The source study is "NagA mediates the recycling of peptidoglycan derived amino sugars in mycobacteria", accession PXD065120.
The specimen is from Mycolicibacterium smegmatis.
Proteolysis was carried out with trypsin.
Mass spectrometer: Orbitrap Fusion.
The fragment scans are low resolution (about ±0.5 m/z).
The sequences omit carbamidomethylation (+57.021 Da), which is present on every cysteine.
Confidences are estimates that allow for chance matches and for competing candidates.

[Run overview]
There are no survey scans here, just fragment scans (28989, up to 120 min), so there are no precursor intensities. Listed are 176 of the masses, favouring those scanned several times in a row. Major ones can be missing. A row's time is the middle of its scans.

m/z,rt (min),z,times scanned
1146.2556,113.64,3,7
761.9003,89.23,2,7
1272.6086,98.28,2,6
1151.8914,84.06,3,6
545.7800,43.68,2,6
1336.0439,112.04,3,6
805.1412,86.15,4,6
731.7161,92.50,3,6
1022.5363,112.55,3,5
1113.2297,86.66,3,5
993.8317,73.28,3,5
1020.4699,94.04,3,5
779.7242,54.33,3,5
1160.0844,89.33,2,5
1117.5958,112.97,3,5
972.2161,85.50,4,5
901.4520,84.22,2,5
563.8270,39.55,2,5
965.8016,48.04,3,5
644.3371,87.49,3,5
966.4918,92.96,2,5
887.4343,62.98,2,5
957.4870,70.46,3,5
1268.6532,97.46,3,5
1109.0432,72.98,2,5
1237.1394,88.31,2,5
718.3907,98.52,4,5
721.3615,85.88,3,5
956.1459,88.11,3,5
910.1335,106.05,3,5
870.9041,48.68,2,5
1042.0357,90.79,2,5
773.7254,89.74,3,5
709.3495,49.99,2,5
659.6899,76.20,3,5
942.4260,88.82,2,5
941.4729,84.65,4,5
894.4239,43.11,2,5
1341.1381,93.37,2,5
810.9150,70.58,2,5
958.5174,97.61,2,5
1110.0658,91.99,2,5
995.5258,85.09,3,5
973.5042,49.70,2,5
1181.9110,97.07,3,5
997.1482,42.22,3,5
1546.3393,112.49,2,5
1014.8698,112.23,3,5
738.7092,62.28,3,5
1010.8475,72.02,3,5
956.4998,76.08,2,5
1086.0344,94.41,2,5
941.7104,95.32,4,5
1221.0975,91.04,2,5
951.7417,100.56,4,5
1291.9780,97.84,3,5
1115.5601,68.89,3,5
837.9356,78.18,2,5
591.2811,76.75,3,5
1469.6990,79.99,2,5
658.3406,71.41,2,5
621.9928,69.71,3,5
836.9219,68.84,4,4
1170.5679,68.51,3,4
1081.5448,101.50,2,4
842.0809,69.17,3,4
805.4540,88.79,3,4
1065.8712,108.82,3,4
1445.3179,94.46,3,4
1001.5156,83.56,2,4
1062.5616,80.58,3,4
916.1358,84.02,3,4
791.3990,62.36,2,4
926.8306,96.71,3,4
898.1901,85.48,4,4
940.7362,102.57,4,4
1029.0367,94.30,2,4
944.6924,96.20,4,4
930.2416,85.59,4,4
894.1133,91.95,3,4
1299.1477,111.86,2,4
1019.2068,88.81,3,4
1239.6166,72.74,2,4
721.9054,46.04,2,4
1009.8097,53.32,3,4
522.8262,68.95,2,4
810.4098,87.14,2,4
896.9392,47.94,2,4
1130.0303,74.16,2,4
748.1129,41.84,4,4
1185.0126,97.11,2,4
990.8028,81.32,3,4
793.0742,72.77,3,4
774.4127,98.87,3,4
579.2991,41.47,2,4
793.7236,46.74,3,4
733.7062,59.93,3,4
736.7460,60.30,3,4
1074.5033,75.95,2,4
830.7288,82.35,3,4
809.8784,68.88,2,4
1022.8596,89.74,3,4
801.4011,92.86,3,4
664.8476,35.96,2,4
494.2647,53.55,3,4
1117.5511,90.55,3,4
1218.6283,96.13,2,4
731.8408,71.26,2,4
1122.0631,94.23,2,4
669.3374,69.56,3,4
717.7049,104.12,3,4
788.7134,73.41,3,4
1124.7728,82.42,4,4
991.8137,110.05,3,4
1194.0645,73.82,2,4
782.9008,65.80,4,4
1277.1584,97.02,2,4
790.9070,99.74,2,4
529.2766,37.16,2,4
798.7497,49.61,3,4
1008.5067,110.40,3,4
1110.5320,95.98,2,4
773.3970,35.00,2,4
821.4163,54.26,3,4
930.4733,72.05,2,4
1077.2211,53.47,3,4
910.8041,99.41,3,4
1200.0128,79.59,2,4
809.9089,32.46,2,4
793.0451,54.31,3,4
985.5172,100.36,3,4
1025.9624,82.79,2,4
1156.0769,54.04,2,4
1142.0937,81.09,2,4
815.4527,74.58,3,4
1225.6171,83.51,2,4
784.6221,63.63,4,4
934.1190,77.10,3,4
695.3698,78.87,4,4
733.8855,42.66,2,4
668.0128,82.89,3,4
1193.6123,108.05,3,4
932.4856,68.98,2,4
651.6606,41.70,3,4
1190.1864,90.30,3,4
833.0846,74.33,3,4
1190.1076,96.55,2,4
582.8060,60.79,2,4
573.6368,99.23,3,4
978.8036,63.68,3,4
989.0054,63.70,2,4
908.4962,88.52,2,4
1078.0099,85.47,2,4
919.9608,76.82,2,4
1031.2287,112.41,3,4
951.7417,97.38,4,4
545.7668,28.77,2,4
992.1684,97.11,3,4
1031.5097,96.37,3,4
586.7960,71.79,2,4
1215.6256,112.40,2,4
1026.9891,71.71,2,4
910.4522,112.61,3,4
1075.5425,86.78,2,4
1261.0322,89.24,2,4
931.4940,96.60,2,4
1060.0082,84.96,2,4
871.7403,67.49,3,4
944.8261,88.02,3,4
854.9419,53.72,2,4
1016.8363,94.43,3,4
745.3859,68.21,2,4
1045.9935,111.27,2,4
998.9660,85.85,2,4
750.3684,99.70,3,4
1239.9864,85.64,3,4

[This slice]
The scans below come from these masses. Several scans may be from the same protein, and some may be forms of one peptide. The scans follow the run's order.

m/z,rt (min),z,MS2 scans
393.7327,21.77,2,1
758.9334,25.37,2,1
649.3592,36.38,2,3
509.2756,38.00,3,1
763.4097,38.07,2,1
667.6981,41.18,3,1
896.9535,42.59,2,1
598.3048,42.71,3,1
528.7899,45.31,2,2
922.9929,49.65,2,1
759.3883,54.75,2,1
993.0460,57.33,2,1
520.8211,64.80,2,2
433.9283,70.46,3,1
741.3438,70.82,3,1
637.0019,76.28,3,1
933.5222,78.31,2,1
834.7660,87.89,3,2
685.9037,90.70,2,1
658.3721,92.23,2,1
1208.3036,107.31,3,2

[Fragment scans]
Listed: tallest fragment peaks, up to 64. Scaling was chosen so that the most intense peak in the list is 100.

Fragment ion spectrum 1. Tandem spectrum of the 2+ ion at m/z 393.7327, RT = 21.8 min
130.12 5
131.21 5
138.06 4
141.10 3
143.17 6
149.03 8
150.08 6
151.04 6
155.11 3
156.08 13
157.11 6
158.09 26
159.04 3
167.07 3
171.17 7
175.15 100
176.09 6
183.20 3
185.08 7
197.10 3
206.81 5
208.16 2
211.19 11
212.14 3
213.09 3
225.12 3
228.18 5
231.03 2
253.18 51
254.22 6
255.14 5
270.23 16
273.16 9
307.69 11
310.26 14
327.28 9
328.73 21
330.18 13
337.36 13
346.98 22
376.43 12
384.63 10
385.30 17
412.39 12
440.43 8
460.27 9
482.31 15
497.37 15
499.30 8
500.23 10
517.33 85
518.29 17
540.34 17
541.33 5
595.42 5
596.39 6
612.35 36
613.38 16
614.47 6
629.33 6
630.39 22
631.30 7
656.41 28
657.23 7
Fragment ions: y1 (175.15) | y4 (460.27) | y5 (517.33) | y6++ (337.36) | b2 (270.23) | b3 (327.28) | b4 (440.43) | b5 (497.37) | b6 (612.35) | y1-NH3 (158.09) | y2-NH3 (273.16) | y3-NH3 (330.18) | y5-H2O (499.30) | y5-NH3 (500.23) | y6-NH3 (656.41) | b2-NH3 (253.18) | b3-NH3 (310.26) | b6-NH3 (595.42) | precursor-H2O++ (384.63) | y5 iso1 (518.29) | b6 iso1 (613.38) | y6-NH3 iso1 (657.23)
Candidate: LRGLGDR
ID confidence: 99%
Other candidates: none

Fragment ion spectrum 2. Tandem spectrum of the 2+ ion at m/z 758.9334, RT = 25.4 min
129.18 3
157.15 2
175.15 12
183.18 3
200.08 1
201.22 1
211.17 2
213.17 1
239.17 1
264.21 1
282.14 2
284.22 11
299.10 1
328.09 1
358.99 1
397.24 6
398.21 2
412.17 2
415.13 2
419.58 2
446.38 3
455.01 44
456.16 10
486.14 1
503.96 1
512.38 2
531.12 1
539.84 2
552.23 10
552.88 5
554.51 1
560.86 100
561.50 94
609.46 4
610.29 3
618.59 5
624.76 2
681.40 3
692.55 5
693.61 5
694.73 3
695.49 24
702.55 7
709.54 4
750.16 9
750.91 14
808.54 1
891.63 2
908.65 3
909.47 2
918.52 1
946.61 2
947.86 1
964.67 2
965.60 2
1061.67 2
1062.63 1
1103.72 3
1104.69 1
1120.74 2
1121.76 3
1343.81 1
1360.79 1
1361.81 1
Fragment ions: y1 (175.15) | y6 (709.54) | y7++ (419.58) | y8 (908.65) | y8++ (455.01) | y10 (1120.74) | y10++ (560.86) | y11++ (618.59) | y13++ (702.55) | b2 (211.17) | b4 (397.24) | y6-NH3 (692.55) | y8-NH3 (891.63) | y10-NH3 (1103.72) | y13-H2O++ (693.61) | a2 (183.18) | y10-H2O++ or y10-NH3++ (552.23) | precursor-H2O++ (750.16) | precursor-NH3++ (750.91) | b4 iso1 (398.21) | y8 iso1 (909.47) | y10-NH3 iso1 (1104.69)
Candidate: LPADPDAKPRPLAR
ID confidence: 99%
Other candidates: none

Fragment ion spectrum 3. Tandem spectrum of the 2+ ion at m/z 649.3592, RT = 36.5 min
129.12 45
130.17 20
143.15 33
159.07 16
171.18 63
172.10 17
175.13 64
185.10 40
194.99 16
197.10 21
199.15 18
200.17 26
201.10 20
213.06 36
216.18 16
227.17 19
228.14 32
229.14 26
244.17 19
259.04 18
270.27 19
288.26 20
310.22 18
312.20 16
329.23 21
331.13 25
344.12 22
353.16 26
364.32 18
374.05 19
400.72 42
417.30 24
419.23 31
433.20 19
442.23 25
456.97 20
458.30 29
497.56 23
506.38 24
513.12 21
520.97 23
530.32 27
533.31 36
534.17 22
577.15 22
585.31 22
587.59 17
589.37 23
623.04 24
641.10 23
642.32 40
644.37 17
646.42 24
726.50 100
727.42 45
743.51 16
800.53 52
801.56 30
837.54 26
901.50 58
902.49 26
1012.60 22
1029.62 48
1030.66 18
Fragment ions: y4 (417.30) | y5 (530.32) | y7 (726.50) | y1-H2O (129.12) | y2-NH3 (244.17) | y8-NH3 (837.54) | a3 (288.26) | y7 iso1 (727.42)
Candidate: IDSGAQPVIGVNK
ID confidence: 80%
Other candidates: none

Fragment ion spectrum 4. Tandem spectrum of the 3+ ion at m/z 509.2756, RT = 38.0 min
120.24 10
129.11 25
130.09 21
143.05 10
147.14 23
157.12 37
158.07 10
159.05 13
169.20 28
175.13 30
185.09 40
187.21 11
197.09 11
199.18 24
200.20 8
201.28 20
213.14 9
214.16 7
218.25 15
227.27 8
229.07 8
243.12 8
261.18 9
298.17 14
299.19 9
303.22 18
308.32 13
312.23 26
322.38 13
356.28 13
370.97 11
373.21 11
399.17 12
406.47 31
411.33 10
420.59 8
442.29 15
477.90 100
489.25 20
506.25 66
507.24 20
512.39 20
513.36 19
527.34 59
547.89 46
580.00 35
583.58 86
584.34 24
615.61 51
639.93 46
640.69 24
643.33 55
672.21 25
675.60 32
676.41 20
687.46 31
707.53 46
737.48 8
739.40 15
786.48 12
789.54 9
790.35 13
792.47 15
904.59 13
Fragment ions: y1 (147.14) | y2 (218.25) | y7 (687.46) | y8 (786.48) | y9++ (442.29) | b4 (506.25) | b5 (643.33) | b5++ (322.38) | b6++ (370.97) | b7++ (420.59) | b8++ (477.90) | b9++ (527.34) | b10++ (583.58) | b3-H2O (373.21) | b4-NH3 (489.25) | b7-H2O++ (411.33) | a1 or y1-H2O (129.11) | F immonium (120.24) | b4 iso1 (507.24)
Candidate: RFSDHPVDVLAAAK
ID confidence: 99%
Other candidates: none

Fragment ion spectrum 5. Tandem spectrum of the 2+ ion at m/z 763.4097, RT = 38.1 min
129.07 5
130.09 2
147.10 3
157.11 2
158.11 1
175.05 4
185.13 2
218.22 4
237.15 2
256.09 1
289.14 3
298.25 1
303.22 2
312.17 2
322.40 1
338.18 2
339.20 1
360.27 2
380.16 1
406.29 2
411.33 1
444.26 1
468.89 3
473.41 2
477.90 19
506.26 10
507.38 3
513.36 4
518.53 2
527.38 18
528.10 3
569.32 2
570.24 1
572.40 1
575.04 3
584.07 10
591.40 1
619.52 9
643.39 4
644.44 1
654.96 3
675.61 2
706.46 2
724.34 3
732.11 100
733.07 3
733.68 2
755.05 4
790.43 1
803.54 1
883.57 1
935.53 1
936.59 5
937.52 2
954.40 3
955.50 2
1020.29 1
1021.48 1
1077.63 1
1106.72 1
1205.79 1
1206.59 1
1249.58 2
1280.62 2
Same neutral mass as scan 4, at another charge and at about the same time. The peaks in common include that scan's b4, b5, b8++, b9++, b10++, y1 and y2.
Fragment ions: y1 (147.10) | y2 (218.22) | y3 (289.14) | y4 (360.27) | y5 (473.41) | y6 (572.40) | b4 (506.26) | b5 (643.39) | b8 (954.40) | b8++ (477.90) | b9++ (527.38) | b10++ (584.07) | b11++ (619.52) | b12++ (654.96) | b4 iso1 (507.38) | b5 iso1 (644.44) | b8 iso1 (955.50)
Candidate: RFSDHPVDVLAAAK
ID confidence: 99%
Other candidates: none

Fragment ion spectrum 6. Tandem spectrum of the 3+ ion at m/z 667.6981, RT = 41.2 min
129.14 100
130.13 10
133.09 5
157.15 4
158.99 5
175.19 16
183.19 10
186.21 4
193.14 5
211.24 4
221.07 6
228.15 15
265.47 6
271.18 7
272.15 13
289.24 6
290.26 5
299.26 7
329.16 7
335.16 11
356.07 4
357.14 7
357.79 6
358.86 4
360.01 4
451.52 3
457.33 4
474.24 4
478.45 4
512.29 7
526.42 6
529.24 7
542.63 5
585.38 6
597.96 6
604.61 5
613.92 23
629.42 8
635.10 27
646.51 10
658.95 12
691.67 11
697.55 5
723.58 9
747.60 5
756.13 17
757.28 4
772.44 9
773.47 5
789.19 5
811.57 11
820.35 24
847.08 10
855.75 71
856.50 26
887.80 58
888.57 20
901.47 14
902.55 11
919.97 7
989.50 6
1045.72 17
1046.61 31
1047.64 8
Fragment ions: y1 (175.19) | y4 (529.24) | y8++ (478.45) | y12++ (723.58) | y15++ (887.80) | y16+++ (635.10) | b2 (228.15) | b3 (299.26) | b6++ (335.16) | b9 (1046.61) | b2-NH3 (211.24) | a3 (271.18) | b9 iso1 (1047.64)
Candidate: VKAQEIM[Oxidation]TELEIAPTRR
ID confidence: 99%
Other candidates: none

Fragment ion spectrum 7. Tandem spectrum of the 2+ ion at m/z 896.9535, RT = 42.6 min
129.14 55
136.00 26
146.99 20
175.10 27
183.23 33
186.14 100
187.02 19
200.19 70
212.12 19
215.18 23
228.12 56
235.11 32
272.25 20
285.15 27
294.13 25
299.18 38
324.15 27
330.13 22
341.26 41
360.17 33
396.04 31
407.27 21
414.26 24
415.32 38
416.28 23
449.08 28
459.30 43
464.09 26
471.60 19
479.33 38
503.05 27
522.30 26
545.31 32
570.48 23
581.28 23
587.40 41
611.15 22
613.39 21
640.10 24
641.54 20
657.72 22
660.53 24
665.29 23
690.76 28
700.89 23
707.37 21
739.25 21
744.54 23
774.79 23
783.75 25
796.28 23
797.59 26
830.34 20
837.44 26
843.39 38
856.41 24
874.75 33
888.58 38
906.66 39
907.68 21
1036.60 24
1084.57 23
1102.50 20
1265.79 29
Fragment ions: y1 (146.99) | y2 (294.13) | y4 (479.33) | y9 (1036.60) | y14++ (783.75) | b2 (228.12) | b3 (341.26) | b10 (1102.50) | y1-H2O (129.14) | b3-NH3 (324.15) | b6-NH3 (611.15) | b7-H2O (739.25) | b10-H2O (1084.57) | a2 (200.19) | a4 (414.26)
Candidate: QVLTDAETDEVLGKM[Oxidation]K
ID confidence: 90%
Other candidates: none

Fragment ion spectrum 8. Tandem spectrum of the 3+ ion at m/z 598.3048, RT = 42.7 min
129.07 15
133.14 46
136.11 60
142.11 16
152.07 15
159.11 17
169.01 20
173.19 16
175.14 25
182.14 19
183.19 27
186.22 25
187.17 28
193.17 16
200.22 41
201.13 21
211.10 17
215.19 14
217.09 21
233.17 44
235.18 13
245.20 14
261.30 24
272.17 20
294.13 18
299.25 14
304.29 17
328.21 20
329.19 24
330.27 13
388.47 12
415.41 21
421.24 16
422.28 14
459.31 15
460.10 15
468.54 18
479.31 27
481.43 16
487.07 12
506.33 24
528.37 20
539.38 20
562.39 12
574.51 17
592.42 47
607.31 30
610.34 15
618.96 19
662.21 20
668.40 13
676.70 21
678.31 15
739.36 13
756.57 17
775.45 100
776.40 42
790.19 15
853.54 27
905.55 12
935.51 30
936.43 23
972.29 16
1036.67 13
The same neutral mass as scan 7, in a different charge state and at about the same time. Recurring here: scan 7's y2, y4 and y9.
Fragment ions: y2 (294.13) | y4 (479.31) | y5 (592.42) | y8 (935.51) | y8++ (468.54) | y9 (1036.67) | y11++ (618.96) | y12++ (676.70) | y1-H2O (129.07) | b2-NH3 (211.10) | b5-H2O (539.38) | b7-H2O (739.36) | a2 (200.22)
Candidate: QVLTDAETDEVLGKM[Oxidation]K
ID confidence: 99%
Other candidates: none

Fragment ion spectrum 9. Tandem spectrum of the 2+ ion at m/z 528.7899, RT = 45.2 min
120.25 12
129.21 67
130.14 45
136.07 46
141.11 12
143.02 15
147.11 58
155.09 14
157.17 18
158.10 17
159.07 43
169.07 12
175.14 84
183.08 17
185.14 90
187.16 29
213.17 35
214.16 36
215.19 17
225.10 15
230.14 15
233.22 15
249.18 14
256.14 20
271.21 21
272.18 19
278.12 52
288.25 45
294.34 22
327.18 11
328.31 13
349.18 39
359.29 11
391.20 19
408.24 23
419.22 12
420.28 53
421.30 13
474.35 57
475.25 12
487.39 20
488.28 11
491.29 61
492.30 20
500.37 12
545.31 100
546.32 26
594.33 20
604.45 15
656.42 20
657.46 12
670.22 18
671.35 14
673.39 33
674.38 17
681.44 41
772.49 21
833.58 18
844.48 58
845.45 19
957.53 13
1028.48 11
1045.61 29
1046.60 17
Fragment ions: y1 (147.11) | y2 (294.34) | y3 (408.24) | y5 (594.33) | y6 (681.44) | y7 (844.48) | y8 (957.53) | b2 (213.17) | y1-H2O (129.21) | y3-NH3 (391.20) | a2 (185.14) | F immonium (120.25) | Y immonium (136.07) | y7 iso1 (845.45)
Candidate: VLYSSVNFK
ID confidence: 99%
Other candidates: none

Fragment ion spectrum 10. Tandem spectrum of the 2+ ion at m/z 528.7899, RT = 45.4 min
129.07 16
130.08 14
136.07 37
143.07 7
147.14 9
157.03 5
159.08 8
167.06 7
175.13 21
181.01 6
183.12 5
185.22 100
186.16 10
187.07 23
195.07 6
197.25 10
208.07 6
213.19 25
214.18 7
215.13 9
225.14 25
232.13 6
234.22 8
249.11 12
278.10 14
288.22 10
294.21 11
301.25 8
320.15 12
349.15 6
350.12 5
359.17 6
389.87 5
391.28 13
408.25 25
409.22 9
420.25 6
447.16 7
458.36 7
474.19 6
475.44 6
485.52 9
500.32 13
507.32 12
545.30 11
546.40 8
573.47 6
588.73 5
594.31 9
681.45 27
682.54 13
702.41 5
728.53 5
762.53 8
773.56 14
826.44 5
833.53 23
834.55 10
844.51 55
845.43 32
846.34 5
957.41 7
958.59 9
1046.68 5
The same precursor as scan 9 and at about the same time. Recurring here: that scan's b2, y1, y2, y3, y5, y6, y7 and y8.
Fragment ions: y1 (147.14) | y2 (294.21) | y3 (408.25) | y4 (507.32) | y5 (594.31) | y6 (681.45) | y7 (844.51) | y8 (957.41) | b2 (213.19) | y1-H2O (129.07) | y3-NH3 (391.28) | y7-H2O (826.44) | b2-H2O (195.07) | a2 (185.22) | Y immonium (136.07) | y3 iso1 (409.22) | y6 iso1 (682.54) | y7 iso1 (845.43)
Candidate: VLYSSVNFK
ID confidence: 99%
Other candidates: none

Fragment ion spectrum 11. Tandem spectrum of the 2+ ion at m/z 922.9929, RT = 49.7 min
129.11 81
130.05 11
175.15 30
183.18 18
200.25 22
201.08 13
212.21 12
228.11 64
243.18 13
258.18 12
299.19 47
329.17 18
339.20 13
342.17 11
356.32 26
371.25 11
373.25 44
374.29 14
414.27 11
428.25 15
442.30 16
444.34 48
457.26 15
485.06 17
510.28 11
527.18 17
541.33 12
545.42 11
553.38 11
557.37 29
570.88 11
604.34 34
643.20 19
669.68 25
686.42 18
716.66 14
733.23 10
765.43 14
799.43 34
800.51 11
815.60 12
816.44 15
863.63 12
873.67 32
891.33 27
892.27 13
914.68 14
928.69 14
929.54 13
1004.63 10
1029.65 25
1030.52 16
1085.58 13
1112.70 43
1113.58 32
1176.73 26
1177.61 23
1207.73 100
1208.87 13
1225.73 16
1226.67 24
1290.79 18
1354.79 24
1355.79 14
Compared with scan 6, this peptide measures about 156.10 Da lighter. Shared peaks include scan 6's b2, b3 and y1. Moved by the same mass: that scan's y4 to 373.25 (y3 here).
Fragment ions: y1 (175.15) | y3 (373.25) | y4 (444.34) | y5 (557.37) | y6 (686.42) | y7 (799.43) | y8 (928.69) | y9 (1029.65) | y10 (1176.73) | y15++ (873.67) | b2 (228.11) | b3 (299.19) | b7 (816.44) | y2-H2O (258.18) | y3-NH3 (356.32) | a2 (200.25) | y3 iso1 (374.29) | y7 iso1 (800.51) | y9 iso1 (1030.52) | y10 iso1 (1177.61)
Candidate: VKAQEIM[Oxidation]TELEIAPTR
ID confidence: 99%
Other candidates: none

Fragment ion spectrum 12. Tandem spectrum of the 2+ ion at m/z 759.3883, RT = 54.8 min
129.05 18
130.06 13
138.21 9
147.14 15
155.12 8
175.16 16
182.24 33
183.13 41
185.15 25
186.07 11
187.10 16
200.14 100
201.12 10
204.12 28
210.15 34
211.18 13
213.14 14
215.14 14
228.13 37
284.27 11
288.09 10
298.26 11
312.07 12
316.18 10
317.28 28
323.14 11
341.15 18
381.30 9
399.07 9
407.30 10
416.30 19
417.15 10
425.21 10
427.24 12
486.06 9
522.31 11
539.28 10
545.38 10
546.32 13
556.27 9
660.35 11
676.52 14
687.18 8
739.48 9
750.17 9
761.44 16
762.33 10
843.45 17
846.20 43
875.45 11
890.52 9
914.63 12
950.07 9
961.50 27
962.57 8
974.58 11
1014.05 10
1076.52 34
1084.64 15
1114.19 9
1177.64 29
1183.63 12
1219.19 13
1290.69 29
Relative to scan 7, this peptide measures about 275.13 Da lighter. Shared peaks include that scan's b2, b3 and y1. Moved by the same mass: that scan's y4 to 204.12 (y2 here), y9 to 761.44 (y7 here).
Fragment ions: y1 (147.14) | y2 (204.12) | y3 (317.28) | y4 (416.30) | y5 (545.38) | y6 (660.35) | y7 (761.44) | y7++ (381.30) | y8 (890.52) | y9 (961.50) | y10 (1076.52) | y11 (1177.64) | y12 (1290.69) | b2 (228.13) | b3 (341.15) | y1-H2O (129.05) | y2-NH3 (187.10) | b2-H2O (210.15) | b3-H2O (323.14) | b4-NH3 (425.21) | b5-H2O (539.28) | b11-H2O (1183.63) | a2 (200.14) | y9 iso1 (962.57)
Candidate: QVLTDAETDEVLGK
ID confidence: 99%
Other candidates: none

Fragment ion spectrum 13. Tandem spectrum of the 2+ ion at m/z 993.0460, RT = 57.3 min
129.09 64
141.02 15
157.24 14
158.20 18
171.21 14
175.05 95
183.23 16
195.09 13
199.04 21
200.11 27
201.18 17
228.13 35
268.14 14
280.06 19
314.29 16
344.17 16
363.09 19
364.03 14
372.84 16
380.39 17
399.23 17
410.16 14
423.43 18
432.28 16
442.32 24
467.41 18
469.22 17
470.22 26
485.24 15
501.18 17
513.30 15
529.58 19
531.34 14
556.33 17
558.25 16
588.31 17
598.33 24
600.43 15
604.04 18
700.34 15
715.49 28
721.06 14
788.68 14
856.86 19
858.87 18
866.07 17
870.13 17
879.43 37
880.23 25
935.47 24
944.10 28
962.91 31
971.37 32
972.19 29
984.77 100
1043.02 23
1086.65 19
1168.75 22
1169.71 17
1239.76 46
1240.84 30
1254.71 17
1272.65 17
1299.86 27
Relative to scan 6, the neutral mass is about 16.00 Da lighter. The peaks in common include that scan's b2 and y1. Moved by the same mass, divided by the ion's charge: that scan's y12++ to 715.49, y15++ to 879.43.
Fragment ions: y1 (175.05) | y3 (432.28) | y5 (600.43) | y12++ (715.49) | y15++ (879.43) | b2 (228.13) | b5 (556.33) | b11 (1272.65) | b4-NH3 (410.16) | b11-H2O (1254.71) | a2 (200.11) | a4 (399.23)
Candidate: VKAQEIMTELEIAPTRR
ID confidence: 90%
Other candidates: none

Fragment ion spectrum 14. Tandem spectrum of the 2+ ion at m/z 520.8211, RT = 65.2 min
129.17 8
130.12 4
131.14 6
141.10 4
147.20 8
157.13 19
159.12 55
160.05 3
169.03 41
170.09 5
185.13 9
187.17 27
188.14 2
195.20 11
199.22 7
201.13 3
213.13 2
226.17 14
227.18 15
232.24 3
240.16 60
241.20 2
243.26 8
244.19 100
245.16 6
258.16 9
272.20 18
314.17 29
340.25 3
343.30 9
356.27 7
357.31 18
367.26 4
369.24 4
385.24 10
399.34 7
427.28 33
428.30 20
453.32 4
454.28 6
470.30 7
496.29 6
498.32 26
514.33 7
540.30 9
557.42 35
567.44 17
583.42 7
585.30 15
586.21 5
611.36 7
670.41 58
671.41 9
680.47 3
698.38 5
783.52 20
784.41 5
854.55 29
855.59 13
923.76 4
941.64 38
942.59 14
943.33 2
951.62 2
Fragment ions: y1 (147.20) | y2 (244.19) | y3 (357.31) | y4 (428.30) | y5 (557.42) | y6 (670.41) | y7 (783.52) | y8 (854.55) | y9 (941.64) | b2 (187.17) | b3 (258.16) | y1-H2O (129.17) | y2-H2O (226.17) | y2-NH3 (227.18) | y3-NH3 (340.25) | y5-NH3 (540.30) | b2-H2O (169.03) | b3-H2O (240.16) | a2 (159.12) | a4 (343.30) | y6 iso1 (671.41) | y7 iso1 (784.41) | y8 iso1 (855.59) | y9 iso1 (942.59)
Candidate: VSALLEALPK
ID confidence: 99%
Other candidates: none

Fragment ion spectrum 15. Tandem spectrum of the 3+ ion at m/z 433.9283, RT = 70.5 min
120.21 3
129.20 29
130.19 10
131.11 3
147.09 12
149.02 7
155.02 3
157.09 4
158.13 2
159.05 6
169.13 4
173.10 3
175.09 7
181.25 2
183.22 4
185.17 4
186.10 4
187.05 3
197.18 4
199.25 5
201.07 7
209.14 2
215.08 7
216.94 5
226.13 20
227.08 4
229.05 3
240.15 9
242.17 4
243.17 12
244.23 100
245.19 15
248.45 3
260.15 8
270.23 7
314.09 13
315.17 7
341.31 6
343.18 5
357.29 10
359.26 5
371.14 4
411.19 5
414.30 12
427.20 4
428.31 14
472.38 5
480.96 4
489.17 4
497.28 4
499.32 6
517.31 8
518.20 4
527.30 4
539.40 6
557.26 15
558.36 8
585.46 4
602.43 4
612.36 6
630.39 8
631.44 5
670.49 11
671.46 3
Relative to scan 14, this peptide measures about 259.14 Da heavier. The peaks in common include scan 14's y1, y2, y3, y4, y5 and y6. Moved by the same mass: that scan's b3 to 517.31 (b5 here).
Fragment ions: y1 (147.09) | y2 (244.23) | y3 (357.29) | y4 (428.31) | y5 (557.26) | y6 (670.49) | b2 (260.15) | b3 (359.26) | b5 (517.31) | b6 (630.39) | y1-H2O (129.20) | y2-H2O (226.13) | b2-H2O (242.17) | b2-NH3 (243.17) | b5-H2O (499.32) | y6 iso1 (671.46)
Candidate: MKVSALLEALPK
ID confidence: 99%
Other candidates: none

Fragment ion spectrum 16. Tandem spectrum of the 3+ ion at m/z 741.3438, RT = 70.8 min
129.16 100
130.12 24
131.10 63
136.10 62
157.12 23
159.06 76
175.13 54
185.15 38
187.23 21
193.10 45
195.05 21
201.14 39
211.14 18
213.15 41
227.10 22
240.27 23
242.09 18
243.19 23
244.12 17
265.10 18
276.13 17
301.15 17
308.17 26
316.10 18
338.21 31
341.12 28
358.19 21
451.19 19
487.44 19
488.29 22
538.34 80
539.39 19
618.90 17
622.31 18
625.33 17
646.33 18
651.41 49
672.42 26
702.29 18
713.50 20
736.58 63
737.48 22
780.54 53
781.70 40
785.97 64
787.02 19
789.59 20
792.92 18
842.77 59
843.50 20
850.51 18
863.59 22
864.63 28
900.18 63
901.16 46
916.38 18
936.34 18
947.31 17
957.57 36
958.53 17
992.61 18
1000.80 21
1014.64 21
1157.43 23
Fragment ions: y1 (175.13) | y2 (338.21) | y3 (451.19) | y4 (538.34) | y5 (651.41) | y6 (780.54) | y9 (1157.43) | y12++ (789.59) | b2 (159.06) | b8 (936.34) | b14++ (842.77) | y1-H2O (157.12) | a2 (131.10) | a5 (488.29) | Y immonium (136.10) | y4 iso1 (539.39)
Candidate: SAEDLEKYETEM[Oxidation]ELSLYR
ID confidence: 99%
Other candidates: none

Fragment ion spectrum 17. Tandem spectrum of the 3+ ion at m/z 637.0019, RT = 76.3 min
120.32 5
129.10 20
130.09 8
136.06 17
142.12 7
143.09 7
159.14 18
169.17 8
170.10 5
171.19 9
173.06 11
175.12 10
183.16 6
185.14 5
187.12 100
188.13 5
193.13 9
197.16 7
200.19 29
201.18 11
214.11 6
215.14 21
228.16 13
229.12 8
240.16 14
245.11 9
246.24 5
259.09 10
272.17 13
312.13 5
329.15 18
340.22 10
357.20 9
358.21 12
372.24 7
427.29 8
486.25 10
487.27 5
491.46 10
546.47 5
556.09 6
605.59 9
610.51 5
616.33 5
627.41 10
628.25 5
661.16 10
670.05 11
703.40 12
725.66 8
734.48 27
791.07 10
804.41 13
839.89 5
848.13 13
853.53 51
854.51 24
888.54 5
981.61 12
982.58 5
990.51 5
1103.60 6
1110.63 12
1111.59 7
Fragment ions: y2 (245.11) | y3 (358.21) | y5 (627.41) | y7 (853.53) | y7++ (427.29) | y8 (981.61) | y8++ (491.46) | y9 (1110.63) | y10++ (605.59) | y11++ (670.05) | y12++ (734.48) | y13++ (791.07) | y14++ (848.13) | b2 (215.14) | b3 (329.15) | y3-H2O (340.22) | y15-H2O++ (888.54) | b2-H2O (197.16) | b3-NH3 (312.13) | a2 (187.12) | y5 iso1 (628.25) | y7 iso1 (854.51) | y8 iso1 (982.58) | y9 iso1 (1111.59)
Candidate: DVNIEEVEKPELRLPE
ID confidence: 99%
Other candidates: none

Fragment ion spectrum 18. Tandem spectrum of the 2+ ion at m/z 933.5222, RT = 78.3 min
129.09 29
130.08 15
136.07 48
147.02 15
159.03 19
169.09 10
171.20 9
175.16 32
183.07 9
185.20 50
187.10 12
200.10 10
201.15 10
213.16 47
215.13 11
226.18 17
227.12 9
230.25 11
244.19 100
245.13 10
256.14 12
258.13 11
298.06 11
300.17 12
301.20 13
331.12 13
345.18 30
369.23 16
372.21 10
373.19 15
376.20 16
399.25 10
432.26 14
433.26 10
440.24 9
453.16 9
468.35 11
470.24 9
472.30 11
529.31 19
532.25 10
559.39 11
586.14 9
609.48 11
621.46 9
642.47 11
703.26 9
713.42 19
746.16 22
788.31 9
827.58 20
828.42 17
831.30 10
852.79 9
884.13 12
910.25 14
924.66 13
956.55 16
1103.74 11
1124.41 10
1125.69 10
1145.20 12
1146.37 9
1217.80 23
Compared with scan 9, this peptide measures about 809.46 Da heavier. Recurring here: that scan's b2 and y1. Shifted by that mass: scan 9's y2 to 1103.74 (y10 here), y3 to 1217.80 (y11 here).
Fragment ions: y1 (147.02) | y2 (244.19) | y3 (345.18) | y5 (529.31) | y6 (642.47) | y7 (713.42) | y8 (828.42) | y9 (956.55) | y10 (1103.74) | y11 (1217.80) | y11++ (609.48) | y15++ (827.58) | y16++ (884.13) | b2 (213.16) | b3 (376.20) | y1-H2O (129.09) | y2-H2O (226.18) | y4-H2O (440.24) | b5-H2O (532.25) | a2 (185.20) | precursor-H2O++ (924.66) | Y immonium (136.07)
Candidate: VLYSSVNFKDALALTPK
ID confidence: 99%
Other candidates: none

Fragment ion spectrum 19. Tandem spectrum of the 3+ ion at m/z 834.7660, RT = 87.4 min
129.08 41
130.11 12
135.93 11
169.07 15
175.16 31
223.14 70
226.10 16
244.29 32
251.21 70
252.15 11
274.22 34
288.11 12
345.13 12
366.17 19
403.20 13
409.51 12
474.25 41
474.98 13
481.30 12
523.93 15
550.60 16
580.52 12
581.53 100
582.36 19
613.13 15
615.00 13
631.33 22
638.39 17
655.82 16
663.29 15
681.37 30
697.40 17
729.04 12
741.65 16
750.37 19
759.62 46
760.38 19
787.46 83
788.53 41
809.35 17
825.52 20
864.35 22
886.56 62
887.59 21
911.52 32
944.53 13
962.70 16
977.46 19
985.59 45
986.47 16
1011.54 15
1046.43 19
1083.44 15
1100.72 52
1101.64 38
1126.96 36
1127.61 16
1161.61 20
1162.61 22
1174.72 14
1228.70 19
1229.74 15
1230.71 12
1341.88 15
Fragment ions: y1 (175.16) | y2 (274.22) | y3 (403.20) | y5 (631.33) | y7 (787.46) | y8 (886.56) | y9 (985.59) | y10 (1100.72) | y11 (1228.70) | y11++ (615.00) | y12 (1341.88) | y13++ (729.04) | y16++ (911.52) | y18++ (1011.54) | y20++ (1126.96) | b2 (251.21) | b3 (366.17) | b4 (481.30) | b6 (681.37) | b8++ (474.25) | b9 (1046.43) | b9++ (523.93) | b10 (1161.61) | b10++ (581.53) | b13++ (759.62) | b14++ (809.35) | b13-H2O++ (750.37) | a2 (223.14) | y7 iso1 (788.53) | y8 iso1 (887.59) | y9 iso1 (986.47) | y10 iso1 (1101.64) | y11 iso1 (1229.74)
Candidate: HLDDVTHEVDIKDVVGVIDEVR
ID confidence: 99%
Other candidates: none

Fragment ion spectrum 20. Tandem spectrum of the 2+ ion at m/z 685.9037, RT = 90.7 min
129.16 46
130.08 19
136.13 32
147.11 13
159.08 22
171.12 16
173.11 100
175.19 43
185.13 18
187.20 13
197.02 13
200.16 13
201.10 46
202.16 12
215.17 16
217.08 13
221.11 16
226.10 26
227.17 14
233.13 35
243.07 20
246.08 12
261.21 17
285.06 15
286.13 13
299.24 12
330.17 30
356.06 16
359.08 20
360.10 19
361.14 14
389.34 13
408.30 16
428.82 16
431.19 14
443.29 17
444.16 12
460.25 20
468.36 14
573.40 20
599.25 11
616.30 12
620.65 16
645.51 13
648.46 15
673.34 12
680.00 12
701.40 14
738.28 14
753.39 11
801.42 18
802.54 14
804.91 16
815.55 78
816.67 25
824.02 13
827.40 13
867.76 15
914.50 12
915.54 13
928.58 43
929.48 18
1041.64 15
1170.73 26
Fragment ions: y1 (175.19) | y3 (389.34) | y4 (460.25) | y5 (573.40) | y6 (701.40) | y7 (815.55) | y7++ (408.30) | y8 (928.58) | y9 (1041.64) | y10 (1170.73) | b2 (201.10) | b3 (330.17) | b4 (443.29) | a2 (173.11) | y7 iso1 (816.67) | y8 iso1 (929.48)
Candidate: SIELINQLATLR
ID confidence: 99%
Other candidates: none

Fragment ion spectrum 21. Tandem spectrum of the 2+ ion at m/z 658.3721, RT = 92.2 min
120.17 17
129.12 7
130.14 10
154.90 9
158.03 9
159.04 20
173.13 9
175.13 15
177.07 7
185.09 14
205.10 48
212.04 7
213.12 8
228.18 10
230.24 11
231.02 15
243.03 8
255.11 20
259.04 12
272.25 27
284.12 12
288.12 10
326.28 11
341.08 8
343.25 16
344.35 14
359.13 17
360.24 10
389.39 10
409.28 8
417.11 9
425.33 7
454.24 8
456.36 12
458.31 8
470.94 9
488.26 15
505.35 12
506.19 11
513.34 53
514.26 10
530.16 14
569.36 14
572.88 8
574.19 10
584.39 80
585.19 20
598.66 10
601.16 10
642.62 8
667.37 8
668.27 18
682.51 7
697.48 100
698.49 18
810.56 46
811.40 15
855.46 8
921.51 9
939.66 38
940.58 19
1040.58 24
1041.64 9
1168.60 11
Fragment ions: y1 (175.13) | y2 (272.25) | y3 (343.25) | y4 (456.36) | y5 (513.34) | y6 (584.39) | y7 (697.48) | y8 (810.56) | y9 (939.66) | y10 (1040.58) | y12 (1168.60) | b2 (205.10) | b4-H2O (359.13) | b5-H2O (488.26) | a2 (177.07) | y5 iso1 (514.26) | y7 iso1 (698.49) | y8 iso1 (811.40) | y9 iso1 (940.58) | y10 iso1 (1041.64)
Candidate: FGATEILAGLAPR
ID confidence: 99%
Other candidates: none

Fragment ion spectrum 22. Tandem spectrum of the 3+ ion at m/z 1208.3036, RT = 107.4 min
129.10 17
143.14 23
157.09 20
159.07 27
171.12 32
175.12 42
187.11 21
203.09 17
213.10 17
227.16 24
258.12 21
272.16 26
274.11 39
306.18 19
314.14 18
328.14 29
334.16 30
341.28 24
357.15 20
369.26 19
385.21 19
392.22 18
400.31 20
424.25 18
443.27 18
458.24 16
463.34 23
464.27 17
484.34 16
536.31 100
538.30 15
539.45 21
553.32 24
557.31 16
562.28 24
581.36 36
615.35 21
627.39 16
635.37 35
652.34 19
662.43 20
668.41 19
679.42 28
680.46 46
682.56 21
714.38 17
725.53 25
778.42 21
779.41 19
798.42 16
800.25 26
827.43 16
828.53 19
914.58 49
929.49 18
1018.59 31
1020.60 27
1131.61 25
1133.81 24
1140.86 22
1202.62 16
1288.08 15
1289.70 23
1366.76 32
Fragment ions: y4 (392.22) | y5 (463.34) | y6 (562.28) | y8 (798.42) | y10 (1018.59) | y11 (1131.61) | y12 (1202.62) | y13 (1289.70) | b2 (171.12) | b3 (272.16) | b4 (369.26) | b5 (484.34) | y1-H2O (129.10) | y2-NH3 (187.11) | b6-H2O (581.36) | a2 (143.14)
Candidate: GITPDDGPVVVTGATGGVGSVGVDLLSALGYHVVASTGK
ID confidence: 90%
Other candidates: none

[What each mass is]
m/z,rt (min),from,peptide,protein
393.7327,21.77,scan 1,LRGLGDR,mIHF
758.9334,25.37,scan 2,LPADPDAKPRPLAR,Alcohol dehydrogenase (A0QU52)
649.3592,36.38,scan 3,IDSGAQPVIGVNK (uncertain),"Probable methylmalonyl-CoA mutase large subunit (A0QX36), if the peptide is right"
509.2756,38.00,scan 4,RFSDHPVDVLAAAK,echA17
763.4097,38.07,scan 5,RFSDHPVDVLAAAK,echA17
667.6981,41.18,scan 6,VKAQEIM[Oxidation]TELEIAPTRR,mIHF
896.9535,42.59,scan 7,QVLTDAETDEVLGKM[Oxidation]K,mIHF
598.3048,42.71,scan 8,QVLTDAETDEVLGKM[Oxidation]K,mIHF
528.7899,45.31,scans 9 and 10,VLYSSVNFK,Alcohol dehydrogenase (A0QU52)
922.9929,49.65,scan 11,VKAQEIM[Oxidation]TELEIAPTR,mIHF
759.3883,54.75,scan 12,QVLTDAETDEVLGK,mIHF
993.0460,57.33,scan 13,VKAQEIMTELEIAPTRR,mIHF
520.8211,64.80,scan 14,VSALLEALPK,mIHF
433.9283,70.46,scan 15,MKVSALLEALPK,mIHF
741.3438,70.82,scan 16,SAEDLEKYETEM[Oxidation]ELSLYR,DUF2469 family protein (I7FBG0)
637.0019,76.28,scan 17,DVNIEEVEKPELRLPE,DUF2469 family protein (I7FBG0)
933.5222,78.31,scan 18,VLYSSVNFKDALALTPK,Alcohol dehydrogenase (A0QU52)
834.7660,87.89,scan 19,HLDDVTHEVDIKDVVGVIDEVR,Alcohol dehydrogenase (A0QU52)
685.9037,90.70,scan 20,SIELINQLATLR,Aminoglycoside phosphotransferase (A0QTR6)
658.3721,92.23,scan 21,FGATEILAGLAPR,echA17
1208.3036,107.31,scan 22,GITPDDGPVVVTGATGGVGSVGVDLLSALGYHVVASTGK,Alcohol dehydrogenase (A0QU52)

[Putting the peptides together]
- Scans 1, 6, 7, 8, 11, 12, 13, 14 and 15: 7 peptides of Integration host factor (mIHF, A0QWS8). These scans cover residues 41-66 and 70-93 of its 105 residues.
- Scans 2, 9, 10, 18, 19 and 22: 5 peptides of Alcohol dehydrogenase (MSMEG_2079, A0QU52). These scans cover residues 37-53, 144-182, 201-214 and 295-316 of its 332 residues.
- Scans 4, 5 and 21: 2 peptides of Probable enoyl-CoA hydratase EchA17 (echA17, I7FF54). These scans cover residues 132-144 and 200-213 of its 235 residues.
- Scans 16 and 17: 2 peptides of DUF2469 family protein (MSMEI_2382, I7FBG0). These scans cover residues 2-19 and 86-101 of its 101 residues.